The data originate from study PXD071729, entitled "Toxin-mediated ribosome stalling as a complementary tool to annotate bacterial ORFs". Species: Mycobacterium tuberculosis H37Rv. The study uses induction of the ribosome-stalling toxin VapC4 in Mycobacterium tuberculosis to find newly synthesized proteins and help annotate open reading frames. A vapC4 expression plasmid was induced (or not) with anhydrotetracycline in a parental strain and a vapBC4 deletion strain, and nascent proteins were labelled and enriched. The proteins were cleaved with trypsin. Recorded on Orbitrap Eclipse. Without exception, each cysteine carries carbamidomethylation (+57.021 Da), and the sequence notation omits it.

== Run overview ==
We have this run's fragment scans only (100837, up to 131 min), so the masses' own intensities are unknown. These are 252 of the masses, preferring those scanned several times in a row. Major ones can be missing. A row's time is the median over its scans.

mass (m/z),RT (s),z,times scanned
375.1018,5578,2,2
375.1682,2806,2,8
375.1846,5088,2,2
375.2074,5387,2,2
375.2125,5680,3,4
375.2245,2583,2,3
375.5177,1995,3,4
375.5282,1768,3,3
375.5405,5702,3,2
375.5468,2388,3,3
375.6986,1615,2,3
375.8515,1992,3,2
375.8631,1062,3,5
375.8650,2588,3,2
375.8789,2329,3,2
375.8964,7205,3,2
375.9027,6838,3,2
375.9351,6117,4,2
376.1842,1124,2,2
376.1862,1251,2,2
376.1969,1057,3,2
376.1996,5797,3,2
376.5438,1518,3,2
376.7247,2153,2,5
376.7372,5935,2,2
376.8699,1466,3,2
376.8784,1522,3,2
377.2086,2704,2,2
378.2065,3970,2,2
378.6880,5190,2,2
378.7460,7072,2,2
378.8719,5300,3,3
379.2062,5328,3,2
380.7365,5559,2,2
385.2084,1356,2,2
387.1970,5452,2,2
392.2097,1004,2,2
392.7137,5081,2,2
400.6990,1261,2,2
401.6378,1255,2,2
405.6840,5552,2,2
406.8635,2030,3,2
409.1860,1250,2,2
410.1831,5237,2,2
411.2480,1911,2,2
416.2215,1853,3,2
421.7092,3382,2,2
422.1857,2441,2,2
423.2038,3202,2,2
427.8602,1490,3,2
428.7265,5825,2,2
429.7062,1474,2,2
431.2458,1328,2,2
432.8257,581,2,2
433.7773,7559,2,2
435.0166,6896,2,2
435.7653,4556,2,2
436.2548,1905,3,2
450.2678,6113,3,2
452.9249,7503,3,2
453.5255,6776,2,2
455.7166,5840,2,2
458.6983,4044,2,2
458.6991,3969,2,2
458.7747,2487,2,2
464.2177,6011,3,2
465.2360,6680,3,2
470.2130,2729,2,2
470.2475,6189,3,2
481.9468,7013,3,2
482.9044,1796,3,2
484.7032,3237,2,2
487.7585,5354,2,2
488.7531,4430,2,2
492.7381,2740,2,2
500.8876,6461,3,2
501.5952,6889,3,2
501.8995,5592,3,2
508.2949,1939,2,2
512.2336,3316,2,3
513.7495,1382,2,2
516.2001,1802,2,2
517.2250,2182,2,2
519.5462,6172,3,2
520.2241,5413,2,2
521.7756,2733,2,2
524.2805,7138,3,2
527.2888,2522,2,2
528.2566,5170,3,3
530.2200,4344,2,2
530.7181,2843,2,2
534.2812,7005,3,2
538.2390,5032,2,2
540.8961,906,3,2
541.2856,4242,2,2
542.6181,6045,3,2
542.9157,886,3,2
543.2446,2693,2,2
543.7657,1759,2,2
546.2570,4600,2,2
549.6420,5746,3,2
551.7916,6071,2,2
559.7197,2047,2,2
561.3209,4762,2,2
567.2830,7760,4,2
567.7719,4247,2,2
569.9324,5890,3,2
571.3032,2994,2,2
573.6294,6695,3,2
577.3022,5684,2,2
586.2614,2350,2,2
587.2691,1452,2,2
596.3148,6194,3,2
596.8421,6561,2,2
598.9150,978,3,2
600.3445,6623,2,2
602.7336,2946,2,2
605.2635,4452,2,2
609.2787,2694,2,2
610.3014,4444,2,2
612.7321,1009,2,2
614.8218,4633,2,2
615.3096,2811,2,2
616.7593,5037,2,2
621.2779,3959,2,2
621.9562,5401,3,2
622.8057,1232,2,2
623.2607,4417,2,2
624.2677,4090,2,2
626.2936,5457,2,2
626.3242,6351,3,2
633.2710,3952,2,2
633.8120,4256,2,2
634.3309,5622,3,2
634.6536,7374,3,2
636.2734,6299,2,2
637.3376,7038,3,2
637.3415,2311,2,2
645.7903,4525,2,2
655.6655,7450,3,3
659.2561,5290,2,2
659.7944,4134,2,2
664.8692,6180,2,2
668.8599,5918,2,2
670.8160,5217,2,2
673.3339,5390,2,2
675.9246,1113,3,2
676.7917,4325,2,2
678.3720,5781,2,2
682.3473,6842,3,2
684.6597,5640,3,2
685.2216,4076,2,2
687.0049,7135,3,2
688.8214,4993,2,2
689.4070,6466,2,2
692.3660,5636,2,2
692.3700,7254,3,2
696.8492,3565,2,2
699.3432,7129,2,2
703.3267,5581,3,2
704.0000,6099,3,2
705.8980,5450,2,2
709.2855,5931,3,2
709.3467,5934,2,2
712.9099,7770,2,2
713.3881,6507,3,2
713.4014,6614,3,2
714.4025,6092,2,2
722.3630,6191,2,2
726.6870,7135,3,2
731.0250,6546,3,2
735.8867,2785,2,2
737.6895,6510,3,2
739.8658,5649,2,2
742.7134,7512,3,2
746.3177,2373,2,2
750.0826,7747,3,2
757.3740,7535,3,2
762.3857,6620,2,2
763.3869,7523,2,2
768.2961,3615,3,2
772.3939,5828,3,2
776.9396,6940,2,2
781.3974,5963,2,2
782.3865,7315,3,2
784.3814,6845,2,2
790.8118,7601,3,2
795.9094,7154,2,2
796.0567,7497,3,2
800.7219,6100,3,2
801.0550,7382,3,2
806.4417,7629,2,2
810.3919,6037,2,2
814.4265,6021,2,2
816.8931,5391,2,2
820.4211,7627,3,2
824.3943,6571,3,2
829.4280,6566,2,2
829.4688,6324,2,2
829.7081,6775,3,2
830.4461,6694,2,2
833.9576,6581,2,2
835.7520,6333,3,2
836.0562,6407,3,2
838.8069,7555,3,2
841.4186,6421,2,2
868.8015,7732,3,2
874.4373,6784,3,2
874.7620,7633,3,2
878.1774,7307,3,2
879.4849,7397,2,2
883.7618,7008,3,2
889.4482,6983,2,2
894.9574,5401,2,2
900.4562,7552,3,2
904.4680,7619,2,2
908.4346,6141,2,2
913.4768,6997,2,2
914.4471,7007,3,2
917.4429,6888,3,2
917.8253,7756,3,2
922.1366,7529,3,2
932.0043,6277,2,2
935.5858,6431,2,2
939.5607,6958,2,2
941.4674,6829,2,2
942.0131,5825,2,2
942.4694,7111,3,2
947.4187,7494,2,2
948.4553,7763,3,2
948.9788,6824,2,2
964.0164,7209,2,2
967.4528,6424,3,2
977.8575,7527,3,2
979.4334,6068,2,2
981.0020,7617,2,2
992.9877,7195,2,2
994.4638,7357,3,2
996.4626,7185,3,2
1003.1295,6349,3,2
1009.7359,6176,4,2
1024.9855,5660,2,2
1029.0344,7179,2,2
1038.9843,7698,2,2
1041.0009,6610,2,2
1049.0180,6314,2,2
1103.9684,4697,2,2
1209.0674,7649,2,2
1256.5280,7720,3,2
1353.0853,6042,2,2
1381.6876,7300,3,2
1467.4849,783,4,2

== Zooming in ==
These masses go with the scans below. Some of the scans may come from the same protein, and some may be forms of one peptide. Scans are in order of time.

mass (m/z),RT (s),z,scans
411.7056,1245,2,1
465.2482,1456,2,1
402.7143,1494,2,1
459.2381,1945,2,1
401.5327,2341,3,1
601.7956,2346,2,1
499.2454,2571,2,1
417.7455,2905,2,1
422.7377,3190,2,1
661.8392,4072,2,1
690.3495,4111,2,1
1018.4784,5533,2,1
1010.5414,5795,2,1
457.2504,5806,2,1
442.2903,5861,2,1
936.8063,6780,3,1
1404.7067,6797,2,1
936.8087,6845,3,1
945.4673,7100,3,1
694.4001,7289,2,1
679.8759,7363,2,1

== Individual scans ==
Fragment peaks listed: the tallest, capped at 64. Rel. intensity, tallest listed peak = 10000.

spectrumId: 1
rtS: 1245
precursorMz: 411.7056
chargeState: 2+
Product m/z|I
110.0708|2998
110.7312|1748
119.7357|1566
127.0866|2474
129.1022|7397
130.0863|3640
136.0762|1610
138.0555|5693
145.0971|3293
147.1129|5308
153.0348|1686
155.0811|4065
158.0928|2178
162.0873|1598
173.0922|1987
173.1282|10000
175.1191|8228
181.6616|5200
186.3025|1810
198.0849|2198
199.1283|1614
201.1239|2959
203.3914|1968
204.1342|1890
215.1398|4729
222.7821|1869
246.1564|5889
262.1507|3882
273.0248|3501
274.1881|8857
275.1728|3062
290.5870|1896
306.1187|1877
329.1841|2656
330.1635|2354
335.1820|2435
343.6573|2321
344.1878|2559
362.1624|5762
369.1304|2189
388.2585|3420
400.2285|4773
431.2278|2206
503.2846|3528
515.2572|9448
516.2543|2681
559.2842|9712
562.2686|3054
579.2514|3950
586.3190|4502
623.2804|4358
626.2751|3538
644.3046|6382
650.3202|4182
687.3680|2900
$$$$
Peak assignments: 147.11 y1; 388.26 y4; 503.28 y5; 650.32 y6; 173.09 b2; 129.10 y1-H2O; 130.09 y1-NH3; 586.32 y6-CH4SO; 687.37 y7-CH4SO; 155.08 b2-H2O; 145.10 a2
Interpretation: ATM(ox)DGALK
Certainty: probable

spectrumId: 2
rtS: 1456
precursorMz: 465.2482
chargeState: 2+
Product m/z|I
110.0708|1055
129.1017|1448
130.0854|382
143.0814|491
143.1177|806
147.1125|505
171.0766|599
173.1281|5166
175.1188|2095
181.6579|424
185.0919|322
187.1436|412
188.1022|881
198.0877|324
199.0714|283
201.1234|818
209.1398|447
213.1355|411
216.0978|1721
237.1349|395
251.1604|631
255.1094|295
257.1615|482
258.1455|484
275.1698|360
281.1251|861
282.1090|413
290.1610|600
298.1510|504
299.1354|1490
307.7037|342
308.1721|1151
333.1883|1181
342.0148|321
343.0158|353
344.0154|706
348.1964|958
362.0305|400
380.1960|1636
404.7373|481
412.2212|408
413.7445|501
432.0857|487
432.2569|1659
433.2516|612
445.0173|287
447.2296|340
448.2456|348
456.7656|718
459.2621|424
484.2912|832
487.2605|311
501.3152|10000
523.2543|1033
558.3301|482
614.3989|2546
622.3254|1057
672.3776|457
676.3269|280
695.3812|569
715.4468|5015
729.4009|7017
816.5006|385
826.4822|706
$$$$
Peak assignments: 147.11 y1; 275.17 y2; 523.25 y4; 622.33 y5; 380.20 y6²⁺; 308.17 b3; 129.10 y1-H2O; 130.09 y1-NH3; 257.16 y2-H2O; 258.15 y2-NH3; 695.38 y6-CH4SO; 348.20 y6-CH4SO²⁺; 290.16 b3-H2O; 143.12 a2; 433.25 precursor-CH4SO²⁺; 110.07 H immonium
Interpretation: GLHVTM(ox)QK
Certainty: probable

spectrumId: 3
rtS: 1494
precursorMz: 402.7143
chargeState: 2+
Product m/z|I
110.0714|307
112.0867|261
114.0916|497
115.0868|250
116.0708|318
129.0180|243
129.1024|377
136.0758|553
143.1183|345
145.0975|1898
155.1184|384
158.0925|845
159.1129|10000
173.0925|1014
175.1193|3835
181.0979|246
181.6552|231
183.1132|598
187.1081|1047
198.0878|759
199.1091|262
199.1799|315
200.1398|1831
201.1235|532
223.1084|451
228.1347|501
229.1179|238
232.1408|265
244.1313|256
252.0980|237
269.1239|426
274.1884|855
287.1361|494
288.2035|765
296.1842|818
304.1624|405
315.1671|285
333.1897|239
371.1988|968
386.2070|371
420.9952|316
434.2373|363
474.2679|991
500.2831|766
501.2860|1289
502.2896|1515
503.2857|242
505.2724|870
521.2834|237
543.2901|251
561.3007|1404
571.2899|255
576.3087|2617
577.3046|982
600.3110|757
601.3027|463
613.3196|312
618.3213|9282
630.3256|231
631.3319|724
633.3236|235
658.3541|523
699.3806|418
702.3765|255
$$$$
Peak assignments: 175.12 y1; 304.16 y2; 474.27 y4; 561.30 y5; 618.32 y6; 187.11 b2; 244.13 b3; 158.09 y1-NH3; 287.14 y2-NH3; 386.21 y3-NH3; 543.29 y5-H2O; 600.31 y6-H2O; 699.38 y7-H2O; 159.11 a2; 201.12 internal VE-CO; 229.12 internal VE; 315.17 internal VGSA; 112.09 R-NH3 immonium
Interpretation: SVGSAVER
Certainty: confident

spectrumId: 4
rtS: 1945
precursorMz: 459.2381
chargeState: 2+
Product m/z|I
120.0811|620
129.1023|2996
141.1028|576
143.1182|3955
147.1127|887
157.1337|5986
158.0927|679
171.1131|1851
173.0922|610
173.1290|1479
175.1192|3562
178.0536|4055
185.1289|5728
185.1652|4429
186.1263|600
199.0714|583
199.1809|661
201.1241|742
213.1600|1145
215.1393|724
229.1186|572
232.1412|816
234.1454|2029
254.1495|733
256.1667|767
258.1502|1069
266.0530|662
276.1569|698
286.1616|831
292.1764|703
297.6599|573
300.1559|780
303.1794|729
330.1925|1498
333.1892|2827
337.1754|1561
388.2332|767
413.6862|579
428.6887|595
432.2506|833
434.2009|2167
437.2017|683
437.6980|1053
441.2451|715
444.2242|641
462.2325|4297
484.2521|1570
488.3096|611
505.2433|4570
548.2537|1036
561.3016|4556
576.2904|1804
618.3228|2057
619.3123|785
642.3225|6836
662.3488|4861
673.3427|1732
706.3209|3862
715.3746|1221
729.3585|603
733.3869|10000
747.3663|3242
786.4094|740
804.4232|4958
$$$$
Peak assignments: 175.12 y1; 434.20 y4; 505.24 y5; 618.32 y6; 747.37 y7; 171.11 b2; 300.16 b3; 158.09 y1-NH3; 729.36 y7-H2O; 143.12 a2
Interpretation: AVELAGSDR
Certainty: probable
Probable co-eluting peptide: LAATVEASR (2+, m/z 459.26): 185.13 b2; 256.17 b3; 333.19 y3; 462.23 y4; 561.30 y5; 662.35 y6; 733.39 y7; 804.42 y8

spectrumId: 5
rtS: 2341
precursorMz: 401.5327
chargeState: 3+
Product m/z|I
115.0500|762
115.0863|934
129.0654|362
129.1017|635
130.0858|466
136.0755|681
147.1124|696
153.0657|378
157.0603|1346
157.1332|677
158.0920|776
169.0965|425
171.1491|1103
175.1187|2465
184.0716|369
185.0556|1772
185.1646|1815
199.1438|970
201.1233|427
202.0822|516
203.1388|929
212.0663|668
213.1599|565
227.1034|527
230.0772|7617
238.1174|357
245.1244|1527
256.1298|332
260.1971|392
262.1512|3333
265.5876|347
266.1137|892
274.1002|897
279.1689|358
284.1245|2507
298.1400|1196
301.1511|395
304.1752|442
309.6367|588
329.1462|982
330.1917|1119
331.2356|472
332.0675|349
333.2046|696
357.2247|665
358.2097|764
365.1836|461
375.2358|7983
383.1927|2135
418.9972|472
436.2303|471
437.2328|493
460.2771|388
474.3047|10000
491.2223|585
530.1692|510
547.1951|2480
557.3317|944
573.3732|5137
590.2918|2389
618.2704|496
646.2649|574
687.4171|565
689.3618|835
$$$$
Peak assignments: 147.11 y1; 260.20 y2; 331.24 y3; 460.28 y4; 557.33 y5; 279.17 y5²⁺; 547.20 b4; 274.10 b4²⁺; 646.26 b5; 129.10 y1-H2O; 130.09 y1-NH3; 530.17 b4-NH3; 265.59 b4-NH3²⁺; 618.27 a5
Interpretation: CDRDVPEALK
Certainty: probable

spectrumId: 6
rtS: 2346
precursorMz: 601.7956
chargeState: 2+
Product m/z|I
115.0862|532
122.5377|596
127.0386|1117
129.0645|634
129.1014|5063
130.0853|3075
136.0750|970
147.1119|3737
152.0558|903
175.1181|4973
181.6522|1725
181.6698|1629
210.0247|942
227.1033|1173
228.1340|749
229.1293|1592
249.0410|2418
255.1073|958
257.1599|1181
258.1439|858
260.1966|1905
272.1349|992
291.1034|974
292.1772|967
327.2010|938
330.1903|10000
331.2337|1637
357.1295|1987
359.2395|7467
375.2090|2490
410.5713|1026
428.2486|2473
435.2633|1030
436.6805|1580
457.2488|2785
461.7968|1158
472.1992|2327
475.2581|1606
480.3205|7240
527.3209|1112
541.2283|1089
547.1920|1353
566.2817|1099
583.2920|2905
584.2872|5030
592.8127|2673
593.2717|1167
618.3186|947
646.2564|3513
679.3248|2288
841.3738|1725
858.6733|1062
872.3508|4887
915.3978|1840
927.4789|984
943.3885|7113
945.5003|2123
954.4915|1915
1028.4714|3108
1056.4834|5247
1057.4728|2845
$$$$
The same neutral mass as scan 5, at another charge and at about the same time. Recurring here: scan 5's b4, b5, y1, y2 and y3.
Peak assignments: 147.11 y1; 260.20 y2; 331.23 y3; 547.19 b4; 646.26 b5; 872.35 b7; 436.68 b7²⁺; 943.39 b8; 472.20 b8²⁺; 1056.48 b9; 129.10 y1-H2O; 130.09 y1-NH3; 915.40 a8; 593.27 precursor-NH3²⁺
Interpretation: CDRDVPEALK
Certainty: confident

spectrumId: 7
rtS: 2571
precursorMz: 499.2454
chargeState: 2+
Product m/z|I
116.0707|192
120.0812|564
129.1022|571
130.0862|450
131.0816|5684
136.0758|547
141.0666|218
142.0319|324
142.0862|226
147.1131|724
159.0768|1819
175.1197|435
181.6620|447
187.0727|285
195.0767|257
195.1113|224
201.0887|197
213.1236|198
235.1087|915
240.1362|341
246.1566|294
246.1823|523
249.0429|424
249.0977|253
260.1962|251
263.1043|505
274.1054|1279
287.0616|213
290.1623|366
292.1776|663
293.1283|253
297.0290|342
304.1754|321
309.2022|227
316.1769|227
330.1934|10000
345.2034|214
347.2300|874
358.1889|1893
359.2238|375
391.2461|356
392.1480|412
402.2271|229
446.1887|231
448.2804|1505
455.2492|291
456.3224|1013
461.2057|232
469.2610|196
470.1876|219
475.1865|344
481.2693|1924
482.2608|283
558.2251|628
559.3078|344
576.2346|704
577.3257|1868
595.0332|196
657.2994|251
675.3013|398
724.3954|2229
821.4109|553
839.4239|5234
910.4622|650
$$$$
Peak assignments: 147.11 y1; 246.18 y2; 347.23 y3; 448.28 y4; 577.33 y5; 724.40 y6; 839.42 y7; 910.46 y8; 159.08 b2; 274.11 b3; 129.10 y1-H2O; 130.09 y1-NH3; 559.31 y5-H2O; 821.41 y7-H2O; 141.07 b2-H2O; 131.08 a2; 187.07 internal AD; 235.11 internal DF-CO; 263.10 internal DF; 392.15 internal DFE; 120.08 F immonium
Interpretation: SADFETTVK
Certainty: confident

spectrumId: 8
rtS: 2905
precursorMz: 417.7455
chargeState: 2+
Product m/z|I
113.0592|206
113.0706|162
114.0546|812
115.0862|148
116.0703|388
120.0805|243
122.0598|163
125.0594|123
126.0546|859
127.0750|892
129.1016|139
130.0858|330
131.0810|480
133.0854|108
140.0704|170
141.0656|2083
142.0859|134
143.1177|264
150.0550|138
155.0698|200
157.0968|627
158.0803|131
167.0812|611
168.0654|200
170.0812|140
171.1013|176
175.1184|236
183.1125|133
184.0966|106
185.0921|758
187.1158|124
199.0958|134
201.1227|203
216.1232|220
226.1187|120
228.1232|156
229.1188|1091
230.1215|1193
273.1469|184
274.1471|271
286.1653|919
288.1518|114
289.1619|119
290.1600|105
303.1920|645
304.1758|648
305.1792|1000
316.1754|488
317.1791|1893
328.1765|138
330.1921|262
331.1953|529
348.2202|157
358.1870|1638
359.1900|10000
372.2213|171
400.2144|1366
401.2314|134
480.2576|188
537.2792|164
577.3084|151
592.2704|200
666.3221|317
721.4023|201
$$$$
Peak assignments: 175.12 y1; 480.26 y4; 721.40 y7; 143.12 a2
Interpretation: IGAIAYAR
Certainty: probable

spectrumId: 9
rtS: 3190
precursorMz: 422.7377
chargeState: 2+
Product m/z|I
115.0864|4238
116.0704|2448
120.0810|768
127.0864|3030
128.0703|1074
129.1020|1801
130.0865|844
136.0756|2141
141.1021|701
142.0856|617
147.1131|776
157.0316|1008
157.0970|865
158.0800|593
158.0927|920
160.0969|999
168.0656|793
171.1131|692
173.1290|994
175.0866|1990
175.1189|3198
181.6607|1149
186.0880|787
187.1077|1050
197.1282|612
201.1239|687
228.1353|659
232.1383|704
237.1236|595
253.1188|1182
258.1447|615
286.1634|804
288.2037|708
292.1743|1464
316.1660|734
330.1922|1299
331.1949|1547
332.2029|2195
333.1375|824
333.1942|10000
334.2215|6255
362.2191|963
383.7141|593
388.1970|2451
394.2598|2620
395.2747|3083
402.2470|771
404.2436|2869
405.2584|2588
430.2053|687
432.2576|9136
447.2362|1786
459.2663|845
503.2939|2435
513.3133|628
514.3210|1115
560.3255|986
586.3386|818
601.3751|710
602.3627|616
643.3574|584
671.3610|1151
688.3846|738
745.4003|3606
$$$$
Peak assignments: 147.11 y1; 333.19 y2; 447.24 y3; 560.33 y4; 688.38 y5; 745.40 y6; 157.10 b2; 130.09 y1-NH3; 316.17 y2-NH3; 430.21 y3-NH3; 671.36 y5-NH3; 129.10 a2
Interpretation: VGQINWK
Certainty: confident

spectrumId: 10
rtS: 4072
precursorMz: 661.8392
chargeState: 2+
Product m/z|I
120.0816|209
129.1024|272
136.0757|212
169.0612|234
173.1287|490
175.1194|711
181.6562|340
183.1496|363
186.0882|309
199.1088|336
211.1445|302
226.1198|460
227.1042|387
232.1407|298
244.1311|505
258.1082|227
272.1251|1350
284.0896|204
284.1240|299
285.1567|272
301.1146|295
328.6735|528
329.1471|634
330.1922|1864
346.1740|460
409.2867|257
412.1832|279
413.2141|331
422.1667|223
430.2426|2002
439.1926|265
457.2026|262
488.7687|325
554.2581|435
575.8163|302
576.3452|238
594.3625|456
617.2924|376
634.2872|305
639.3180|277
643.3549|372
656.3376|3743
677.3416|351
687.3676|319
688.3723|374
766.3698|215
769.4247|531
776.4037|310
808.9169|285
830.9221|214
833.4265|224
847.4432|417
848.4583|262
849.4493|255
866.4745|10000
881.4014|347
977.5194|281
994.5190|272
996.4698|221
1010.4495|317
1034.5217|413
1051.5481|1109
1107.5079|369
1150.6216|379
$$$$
Peak assignments: 175.12 y1; 430.24 y4; 656.34 y6; 328.67 y6²⁺; 769.42 y7; 866.47 y8; 1051.55 y10; 1150.62 y11; 575.82 y11²⁺; 272.13 b3; 329.15 b4; 457.20 b5; 554.26 b6; 413.21 y4-NH3; 639.32 y6-NH3; 848.46 y8-H2O; 849.45 y8-NH3; 977.52 y9-NH3; 488.77 y9-H2O²⁺; 1034.52 y10-NH3; 439.19 b5-H2O; 244.13 a3; 183.15 internal PL-CO; 186.09 internal GQ; 199.11 internal PE-CO; 211.14 internal PL; 226.12 internal QP; 227.10 internal PE; 285.16 internal VGQ
Interpretation: DGVGQPLPEPASR
Certainty: confident

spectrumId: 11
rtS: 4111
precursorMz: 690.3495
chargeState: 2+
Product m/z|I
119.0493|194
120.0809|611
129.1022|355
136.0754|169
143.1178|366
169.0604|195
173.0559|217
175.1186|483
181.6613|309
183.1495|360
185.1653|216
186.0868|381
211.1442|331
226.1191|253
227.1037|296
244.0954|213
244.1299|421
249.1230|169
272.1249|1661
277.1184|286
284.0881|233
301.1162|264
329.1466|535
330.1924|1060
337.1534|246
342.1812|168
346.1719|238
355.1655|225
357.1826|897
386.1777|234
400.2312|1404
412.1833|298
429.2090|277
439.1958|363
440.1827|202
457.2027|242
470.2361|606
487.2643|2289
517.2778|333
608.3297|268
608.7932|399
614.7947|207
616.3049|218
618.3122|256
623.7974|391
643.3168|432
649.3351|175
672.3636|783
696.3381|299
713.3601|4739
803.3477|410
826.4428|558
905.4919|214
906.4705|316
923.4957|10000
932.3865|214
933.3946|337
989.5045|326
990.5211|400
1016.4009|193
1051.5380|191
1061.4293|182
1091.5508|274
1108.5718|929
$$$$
Against scan 10, this peptide measures about 57.02 Da heavier. The peaks in common include that scan's b3, b4 and b5. Moved by the same mass, divided by the ion's charge: that scan's y4 to 487.26 (y5 here), y6 to 713.36 (y7 here), y6²⁺ to 357.18 (y7²⁺ here), y7 to 826.44 (y8 here), y8 to 923.50 (y9 here).
Peak assignments: 487.26 y5; 616.30 y6; 713.36 y7; 357.18 y7²⁺; 826.44 y8; 923.50 y9; 1108.57 y11; 173.06 b2; 272.12 b3; 329.15 b4; 457.20 b5; 470.24 y5-NH3; 696.34 y7-NH3; 905.49 y9-H2O; 906.47 y9-NH3; 517.28 y10-H2O²⁺; 1091.55 y11-NH3; 439.20 b5-H2O; 440.18 b5-NH3; 649.34 b7-H2O; 244.13 a3; 429.21 a5; 183.15 internal PL-CO; 186.09 internal GQ; 211.14 internal PL; 226.12 internal QP; 227.10 internal PE
Interpretation: DGVGQPLPEPASRG
Certainty: confident

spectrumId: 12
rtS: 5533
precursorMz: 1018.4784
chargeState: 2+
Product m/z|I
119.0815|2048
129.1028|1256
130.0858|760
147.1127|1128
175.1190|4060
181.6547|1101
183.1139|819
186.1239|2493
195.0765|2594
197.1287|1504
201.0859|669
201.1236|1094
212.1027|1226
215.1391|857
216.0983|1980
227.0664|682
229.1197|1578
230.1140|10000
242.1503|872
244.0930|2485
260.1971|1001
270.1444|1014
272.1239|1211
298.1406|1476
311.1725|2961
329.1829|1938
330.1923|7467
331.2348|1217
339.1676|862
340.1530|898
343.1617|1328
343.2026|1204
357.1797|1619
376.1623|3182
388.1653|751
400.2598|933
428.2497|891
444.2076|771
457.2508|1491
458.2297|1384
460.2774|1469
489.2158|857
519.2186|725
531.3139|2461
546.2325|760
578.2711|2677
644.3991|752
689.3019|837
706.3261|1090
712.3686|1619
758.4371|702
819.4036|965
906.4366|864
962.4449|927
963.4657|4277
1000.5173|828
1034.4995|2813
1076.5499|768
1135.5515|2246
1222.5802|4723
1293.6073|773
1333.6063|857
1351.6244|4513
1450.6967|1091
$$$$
Peak assignments: 147.11 y1; 260.20 y2; 331.23 y3; 460.28 y4; 531.31 y5; 644.40 y6; 758.44 y7; 1076.55 y10; 215.14 b2; 329.18 b3; 428.25 b4; 129.10 y1-H2O; 130.09 y1-NH3; 197.13 b2-H2O; 311.17 b3-H2O
Interpretation: ITNVEGEGCGTCNIAEALK
Certainty: confident

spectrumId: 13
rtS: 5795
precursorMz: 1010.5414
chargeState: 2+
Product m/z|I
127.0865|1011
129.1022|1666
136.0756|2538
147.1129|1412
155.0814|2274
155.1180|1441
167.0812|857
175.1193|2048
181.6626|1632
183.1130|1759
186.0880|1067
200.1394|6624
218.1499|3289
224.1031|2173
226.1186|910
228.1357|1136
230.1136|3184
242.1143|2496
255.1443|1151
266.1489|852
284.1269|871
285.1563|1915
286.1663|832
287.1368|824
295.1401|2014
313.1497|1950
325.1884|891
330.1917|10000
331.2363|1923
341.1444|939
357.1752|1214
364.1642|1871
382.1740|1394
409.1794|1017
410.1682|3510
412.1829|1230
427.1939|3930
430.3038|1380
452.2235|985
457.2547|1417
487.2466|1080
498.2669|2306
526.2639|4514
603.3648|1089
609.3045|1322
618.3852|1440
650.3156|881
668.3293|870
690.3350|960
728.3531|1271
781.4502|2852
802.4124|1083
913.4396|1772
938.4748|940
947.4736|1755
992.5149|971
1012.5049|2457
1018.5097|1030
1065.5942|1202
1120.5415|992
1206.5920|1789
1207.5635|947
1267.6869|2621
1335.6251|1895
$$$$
Peak assignments: 147.11 y1; 218.15 y2; 331.24 y3; 430.30 y4; 618.39 y6; 781.45 y7; 1065.59 y10; 1267.69 y12; 228.14 b2; 325.19 b3; 1012.50 b11; 129.10 y1-H2O; 938.47 b10-NH3; 200.14 a2; 224.10 internal PGS-H2O; 242.11 internal PGS; 285.16 internal ANV; 287.14 internal TGQ; 313.15 internal PGSA; 427.19 internal PGSAN; 526.26 internal PGSANV; 136.08 Y immonium
Interpretation: NLPGSANVTTGQVYSTVIAK
Certainty: confident

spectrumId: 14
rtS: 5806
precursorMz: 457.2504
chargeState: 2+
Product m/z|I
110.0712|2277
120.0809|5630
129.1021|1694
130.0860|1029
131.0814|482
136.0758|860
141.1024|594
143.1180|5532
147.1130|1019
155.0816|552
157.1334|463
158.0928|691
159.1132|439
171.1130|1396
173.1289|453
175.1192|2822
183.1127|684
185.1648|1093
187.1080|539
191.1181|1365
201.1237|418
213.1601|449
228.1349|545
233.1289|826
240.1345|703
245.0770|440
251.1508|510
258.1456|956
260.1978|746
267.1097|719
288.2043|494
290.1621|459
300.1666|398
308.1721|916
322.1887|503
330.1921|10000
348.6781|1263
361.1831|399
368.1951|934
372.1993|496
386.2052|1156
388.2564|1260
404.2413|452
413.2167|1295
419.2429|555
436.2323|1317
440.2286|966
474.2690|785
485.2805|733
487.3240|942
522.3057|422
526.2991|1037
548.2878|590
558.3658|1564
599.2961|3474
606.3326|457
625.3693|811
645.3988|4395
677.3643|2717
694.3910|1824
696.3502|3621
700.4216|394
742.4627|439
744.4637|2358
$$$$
Compared with scan 2, the neutral mass is about 16.00 Da lighter. Recurring here: that scan's b3 and y1. Shifted by that mass, divided by the ion's charge: that scan's y5 to 606.33, y6²⁺ to 372.20.
Peak assignments: 147.11 y1; 606.33 y5; 372.20 y6²⁺; 171.11 b2; 308.17 b3; 129.10 y1-H2O; 130.09 y1-NH3; 258.15 y2-NH3; 290.16 b3-H2O; 143.12 a2; 110.07 H immonium
Interpretation: GLHVTMQK
Certainty: probable

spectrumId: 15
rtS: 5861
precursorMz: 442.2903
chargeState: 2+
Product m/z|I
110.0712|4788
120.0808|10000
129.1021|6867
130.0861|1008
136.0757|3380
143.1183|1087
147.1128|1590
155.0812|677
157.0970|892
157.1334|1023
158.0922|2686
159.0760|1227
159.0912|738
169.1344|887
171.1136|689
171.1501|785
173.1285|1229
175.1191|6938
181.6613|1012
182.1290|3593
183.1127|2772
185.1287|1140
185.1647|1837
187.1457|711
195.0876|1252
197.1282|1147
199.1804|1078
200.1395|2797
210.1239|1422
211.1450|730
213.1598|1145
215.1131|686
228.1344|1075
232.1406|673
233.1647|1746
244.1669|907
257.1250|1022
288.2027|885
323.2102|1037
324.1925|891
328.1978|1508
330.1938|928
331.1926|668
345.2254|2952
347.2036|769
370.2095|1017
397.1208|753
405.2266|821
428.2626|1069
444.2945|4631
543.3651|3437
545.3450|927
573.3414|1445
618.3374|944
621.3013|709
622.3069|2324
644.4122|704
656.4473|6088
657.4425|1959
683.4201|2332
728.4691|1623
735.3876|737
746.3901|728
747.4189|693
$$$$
Peak assignments: 175.12 y1; 232.14 y2; 345.23 y3; 444.29 y4; 543.37 y5; 656.45 y6; 228.13 b2; 158.09 y1-NH3; 215.11 y2-NH3; 328.20 y3-NH3; 210.12 b2-H2O; 323.21 b3-H2O; 324.19 b3-NH3; 200.14 a2
Interpretation: QVLVVIGR
Certainty: confident

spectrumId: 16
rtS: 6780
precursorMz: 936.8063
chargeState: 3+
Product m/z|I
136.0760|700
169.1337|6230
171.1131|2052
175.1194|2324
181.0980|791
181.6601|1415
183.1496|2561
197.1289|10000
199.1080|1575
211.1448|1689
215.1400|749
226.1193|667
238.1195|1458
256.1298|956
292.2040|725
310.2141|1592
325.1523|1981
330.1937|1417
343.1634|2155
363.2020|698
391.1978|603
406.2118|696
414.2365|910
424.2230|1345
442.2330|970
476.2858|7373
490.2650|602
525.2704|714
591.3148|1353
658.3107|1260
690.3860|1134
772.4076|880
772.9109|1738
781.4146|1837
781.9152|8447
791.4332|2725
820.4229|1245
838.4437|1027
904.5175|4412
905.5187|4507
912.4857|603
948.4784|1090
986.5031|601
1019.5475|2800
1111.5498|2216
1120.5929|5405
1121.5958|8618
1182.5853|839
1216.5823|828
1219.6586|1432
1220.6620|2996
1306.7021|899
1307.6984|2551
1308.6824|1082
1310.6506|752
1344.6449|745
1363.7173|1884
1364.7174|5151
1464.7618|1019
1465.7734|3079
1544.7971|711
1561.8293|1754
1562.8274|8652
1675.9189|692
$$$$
Peak assignments: 175.12 y1; 391.20 y3; 490.27 y4; 820.42 y7; 948.48 y8; 1111.55 y9; 1182.59 y10; 1310.65 y11; 171.11 b2; 1561.83 y14-H2O; 781.41 y14-H2O²⁺; 912.49 b9-H2O; 136.08 Y immonium
Interpretation: LGSYPAVLEPDSVVAQAYQTTQVSER
Certainty: probable
Probable co-eluting peptide: VPIPTGSVTDLTVDLSTR (2+, m/z 936.01): 197.13 b2; 310.21 b3; 363.20 y3; 476.29 y4; 591.31 y5; 690.39 y6; 791.43 y7; 904.52 y8; 1019.55 y9; 1120.59 y10; 1219.66 y11; 1306.70 y12; 1363.72 y13; 1464.76 y14

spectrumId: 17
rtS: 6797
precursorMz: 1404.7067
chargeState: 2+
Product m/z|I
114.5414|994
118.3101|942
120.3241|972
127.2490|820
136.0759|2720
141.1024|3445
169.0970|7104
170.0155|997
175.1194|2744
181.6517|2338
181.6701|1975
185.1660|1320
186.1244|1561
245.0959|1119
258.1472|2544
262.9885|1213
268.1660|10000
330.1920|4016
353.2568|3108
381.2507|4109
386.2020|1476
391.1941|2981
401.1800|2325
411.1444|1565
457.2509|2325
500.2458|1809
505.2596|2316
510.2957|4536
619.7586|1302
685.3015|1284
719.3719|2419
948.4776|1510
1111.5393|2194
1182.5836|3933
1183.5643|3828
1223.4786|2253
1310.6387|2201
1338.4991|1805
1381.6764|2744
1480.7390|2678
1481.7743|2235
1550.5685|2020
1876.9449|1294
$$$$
Same neutral mass as scan 16, in a different charge state and at about the same time. Shared peaks include that scan's y1, y3, y8, y9, y10 and y11.
Peak assignments: 175.12 y1; 391.19 y3; 719.37 y6; 948.48 y8; 1111.54 y9; 1182.58 y10; 1310.64 y11; 1381.68 y12; 1480.74 y13; 258.15 b3; 500.25 b5-H2O; 268.17 internal PAV; 381.25 internal PAVL; 510.30 internal PAVLE; 136.08 Y immonium
Interpretation: LGSYPAVLEPDSVVAQAYQTTQVSER
Certainty: probable

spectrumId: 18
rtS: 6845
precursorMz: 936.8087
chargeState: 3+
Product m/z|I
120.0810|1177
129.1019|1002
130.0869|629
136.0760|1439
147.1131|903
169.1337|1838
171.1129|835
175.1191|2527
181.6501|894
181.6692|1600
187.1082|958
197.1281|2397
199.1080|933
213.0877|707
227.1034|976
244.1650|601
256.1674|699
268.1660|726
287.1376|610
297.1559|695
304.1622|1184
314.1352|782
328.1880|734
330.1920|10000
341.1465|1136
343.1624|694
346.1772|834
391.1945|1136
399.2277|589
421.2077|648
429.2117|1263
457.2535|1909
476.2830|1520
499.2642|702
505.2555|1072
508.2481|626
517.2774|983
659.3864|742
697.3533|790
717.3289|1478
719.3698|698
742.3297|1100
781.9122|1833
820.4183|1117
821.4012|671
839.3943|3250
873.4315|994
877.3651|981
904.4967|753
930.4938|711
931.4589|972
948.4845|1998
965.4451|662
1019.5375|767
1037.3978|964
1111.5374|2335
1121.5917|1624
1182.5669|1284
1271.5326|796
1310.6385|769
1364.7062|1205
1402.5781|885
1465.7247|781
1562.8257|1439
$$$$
Same neutral mass as scan 17, at another charge. The peaks in common include that scan's y1, y3, y6, y8, y9, y10 and y11.
Peak assignments: 175.12 y1; 304.16 y2; 391.19 y3; 719.37 y6; 820.42 y7; 948.48 y8; 1111.54 y9; 1182.57 y10; 1310.64 y11; 171.11 b2; 421.21 b4; 930.49 b9; 287.14 y2-NH3; 268.17 internal PAV; 136.08 Y immonium
Interpretation: LGSYPAVLEPDSVVAQAYQTTQVSER
Certainty: probable

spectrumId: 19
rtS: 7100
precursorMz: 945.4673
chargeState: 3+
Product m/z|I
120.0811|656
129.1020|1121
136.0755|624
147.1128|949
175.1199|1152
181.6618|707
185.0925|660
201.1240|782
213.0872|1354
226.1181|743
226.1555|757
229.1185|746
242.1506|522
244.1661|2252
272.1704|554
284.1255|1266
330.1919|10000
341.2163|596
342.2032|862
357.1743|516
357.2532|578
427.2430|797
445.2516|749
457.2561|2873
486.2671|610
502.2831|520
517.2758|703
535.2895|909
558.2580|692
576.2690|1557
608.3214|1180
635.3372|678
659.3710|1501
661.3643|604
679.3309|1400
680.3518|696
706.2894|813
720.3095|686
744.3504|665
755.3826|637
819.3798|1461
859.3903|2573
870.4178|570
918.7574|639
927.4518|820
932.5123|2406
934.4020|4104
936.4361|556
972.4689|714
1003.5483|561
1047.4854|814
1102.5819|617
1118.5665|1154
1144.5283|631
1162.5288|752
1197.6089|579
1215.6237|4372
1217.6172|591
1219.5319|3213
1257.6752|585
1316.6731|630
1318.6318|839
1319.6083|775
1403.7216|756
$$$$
Peak assignments: 147.11 y1; 244.17 y2; 357.25 y3; 635.34 y5; 932.51 y8; 1003.55 y9; 502.28 y9²⁺; 1118.57 y10; 1215.62 y11; 608.32 y11²⁺; 1316.67 y12; 1403.72 y13; 445.25 b4; 720.31 b6; 819.38 b7; 934.40 b8; 1047.49 b9; 1162.53 b10; 1219.53 b11; 129.10 y1-H2O; 226.16 y2-H2O; 1197.61 y11-H2O; 427.24 b4-H2O; 755.38 b7-CH4SO; 284.13 internal PDA; 576.27 internal PSIYD; 136.08 Y immonium
Interpretation: IALM(ox)CDVDIDGVISTPDAPSIYDIPK
Certainty: confident

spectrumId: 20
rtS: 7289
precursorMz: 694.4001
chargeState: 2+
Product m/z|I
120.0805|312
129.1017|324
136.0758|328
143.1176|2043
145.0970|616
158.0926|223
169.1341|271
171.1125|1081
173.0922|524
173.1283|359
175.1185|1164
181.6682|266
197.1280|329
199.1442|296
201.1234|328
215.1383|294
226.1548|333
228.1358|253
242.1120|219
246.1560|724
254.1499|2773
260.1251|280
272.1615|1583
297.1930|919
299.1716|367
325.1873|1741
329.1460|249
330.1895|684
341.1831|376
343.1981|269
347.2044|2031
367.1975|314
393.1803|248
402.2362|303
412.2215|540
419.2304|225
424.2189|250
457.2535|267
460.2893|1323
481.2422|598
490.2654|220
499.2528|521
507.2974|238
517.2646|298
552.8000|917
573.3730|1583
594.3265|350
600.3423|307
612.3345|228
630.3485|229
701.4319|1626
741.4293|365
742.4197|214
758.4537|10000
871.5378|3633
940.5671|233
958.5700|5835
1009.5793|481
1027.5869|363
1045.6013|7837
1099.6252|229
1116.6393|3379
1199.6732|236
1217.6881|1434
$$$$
Peak assignments: 175.12 y1; 246.16 y2; 347.20 y3; 460.29 y4; 573.37 y5; 701.43 y6; 758.45 y7; 871.54 y8; 958.57 y9; 1045.60 y10; 1116.64 y11; 1217.69 y12; 171.11 b2; 272.16 b3; 343.20 b4; 517.26 b6; 630.35 b7; 158.09 y1-NH3; 741.43 y7-NH3; 940.57 y9-H2O; 1027.59 y10-H2O; 1199.67 y12-H2O; 600.34 y12-H2O²⁺; 254.15 b3-H2O; 325.19 b4-H2O; 412.22 b5-H2O; 499.25 b6-H2O; 612.33 b7-H2O; 143.12 a2; 145.10 internal TA-CO; 173.09 internal TA; 173.13 internal SL-CO; 197.13 internal LT-H2O; 201.12 internal SL; 215.14 internal LT; 242.11 internal TAS-H2O; 260.13 internal TAS; 299.17 internal LGQ
Interpretation: GLTASSLGQLLTAR
Certainty: confident

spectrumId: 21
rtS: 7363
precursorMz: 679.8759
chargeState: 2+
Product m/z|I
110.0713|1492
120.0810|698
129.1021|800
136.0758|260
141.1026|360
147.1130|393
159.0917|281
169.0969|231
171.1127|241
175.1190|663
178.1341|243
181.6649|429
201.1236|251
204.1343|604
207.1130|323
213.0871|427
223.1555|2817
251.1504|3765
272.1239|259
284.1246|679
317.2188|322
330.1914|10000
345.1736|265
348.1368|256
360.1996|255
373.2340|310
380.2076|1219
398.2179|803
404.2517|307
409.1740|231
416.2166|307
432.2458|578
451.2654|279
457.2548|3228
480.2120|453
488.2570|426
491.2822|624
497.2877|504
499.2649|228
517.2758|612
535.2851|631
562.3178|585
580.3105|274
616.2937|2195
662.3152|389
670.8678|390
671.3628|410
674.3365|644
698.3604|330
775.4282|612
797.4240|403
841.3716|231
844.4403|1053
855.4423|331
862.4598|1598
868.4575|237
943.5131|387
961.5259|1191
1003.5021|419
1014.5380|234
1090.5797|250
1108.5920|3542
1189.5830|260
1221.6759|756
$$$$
Peak assignments: 147.11 y1; 204.13 y2; 317.22 y3; 404.25 y4; 491.28 y5; 562.32 y6; 775.43 y9; 862.46 y10; 961.53 y11; 1108.59 y12; 1221.68 y13; 251.15 b2; 398.22 b3; 497.29 b4; 698.36 b7; 797.42 b8; 868.46 b9; 129.10 y1-H2O; 844.44 y10-H2O; 943.51 y11-H2O; 1090.58 y12-H2O; 380.21 b3-H2O; 223.16 a2; 670.87 precursor-H2O²⁺; 671.36 precursor-NH3²⁺; 171.11 internal VA; 201.12 internal SL; 345.17 internal VASS; 110.07 H immonium; 120.08 F immonium
Interpretation: HLFVSGGVASSLGK
Certainty: confident

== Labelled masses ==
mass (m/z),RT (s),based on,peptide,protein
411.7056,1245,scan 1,ATM(ox)DGALK,ponA1
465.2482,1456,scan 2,GLHVTM(ox)QK,pyrG
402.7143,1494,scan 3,SVGSAVER,rnpA
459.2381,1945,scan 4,AVELAGSDR,rnpA
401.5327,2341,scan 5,CDRDVPEALK,pyrG
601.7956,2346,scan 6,CDRDVPEALK,pyrG
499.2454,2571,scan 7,SADFETTVK,rnpA
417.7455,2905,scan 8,IGAIAYAR,pyrG
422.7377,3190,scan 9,VGQINWK,ponA1
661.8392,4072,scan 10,DGVGQPLPEPASR,pyrG
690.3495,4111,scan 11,DGVGQPLPEPASRG,pyrG
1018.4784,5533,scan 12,ITNVEGEGCGTCNIAEALK,ponA1
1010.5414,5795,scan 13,NLPGSANVTTGQVYSTVIAK,pyrG
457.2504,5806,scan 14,GLHVTMQK,pyrG
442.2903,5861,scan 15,QVLVVIGR,rplD
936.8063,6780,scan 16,LGSYPAVLEPDSVVAQAYQTTQVSER,pyrG
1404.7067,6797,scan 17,LGSYPAVLEPDSVVAQAYQTTQVSER,pyrG
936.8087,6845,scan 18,LGSYPAVLEPDSVVAQAYQTTQVSER,pyrG
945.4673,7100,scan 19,IALM(ox)CDVDIDGVISTPDAPSIYDIPK,pyrG
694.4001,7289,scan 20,GLTASSLGQLLTAR,pyrG
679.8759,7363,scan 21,HLFVSGGVASSLGK,pyrG

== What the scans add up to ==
- Scans 1, 9 and 12: 3 peptides of Penicillin-binding protein 1A (ponA1, P71707). These scans cover residues 125-131, 520-538 and 740-747 of its 820 residues.
- Scans 2, 5, 6, 8, 10, 11, 13, 14, 16, 17, 18, 19, 20 and 21: 10 peptides of CTP synthase (pyrG, P9WHK7). These scans cover residues 11-46, 89-108, 224-233, 236-261, 376-383, 448-473 and 573-586 of its 586 residues.
- Scans 3, 4 and 7: 3 peptides of Ribonuclease P protein component (rnpA, P9WGZ3). These scans cover residues 11-19, 50-57 and 108-116 of its 116 residues.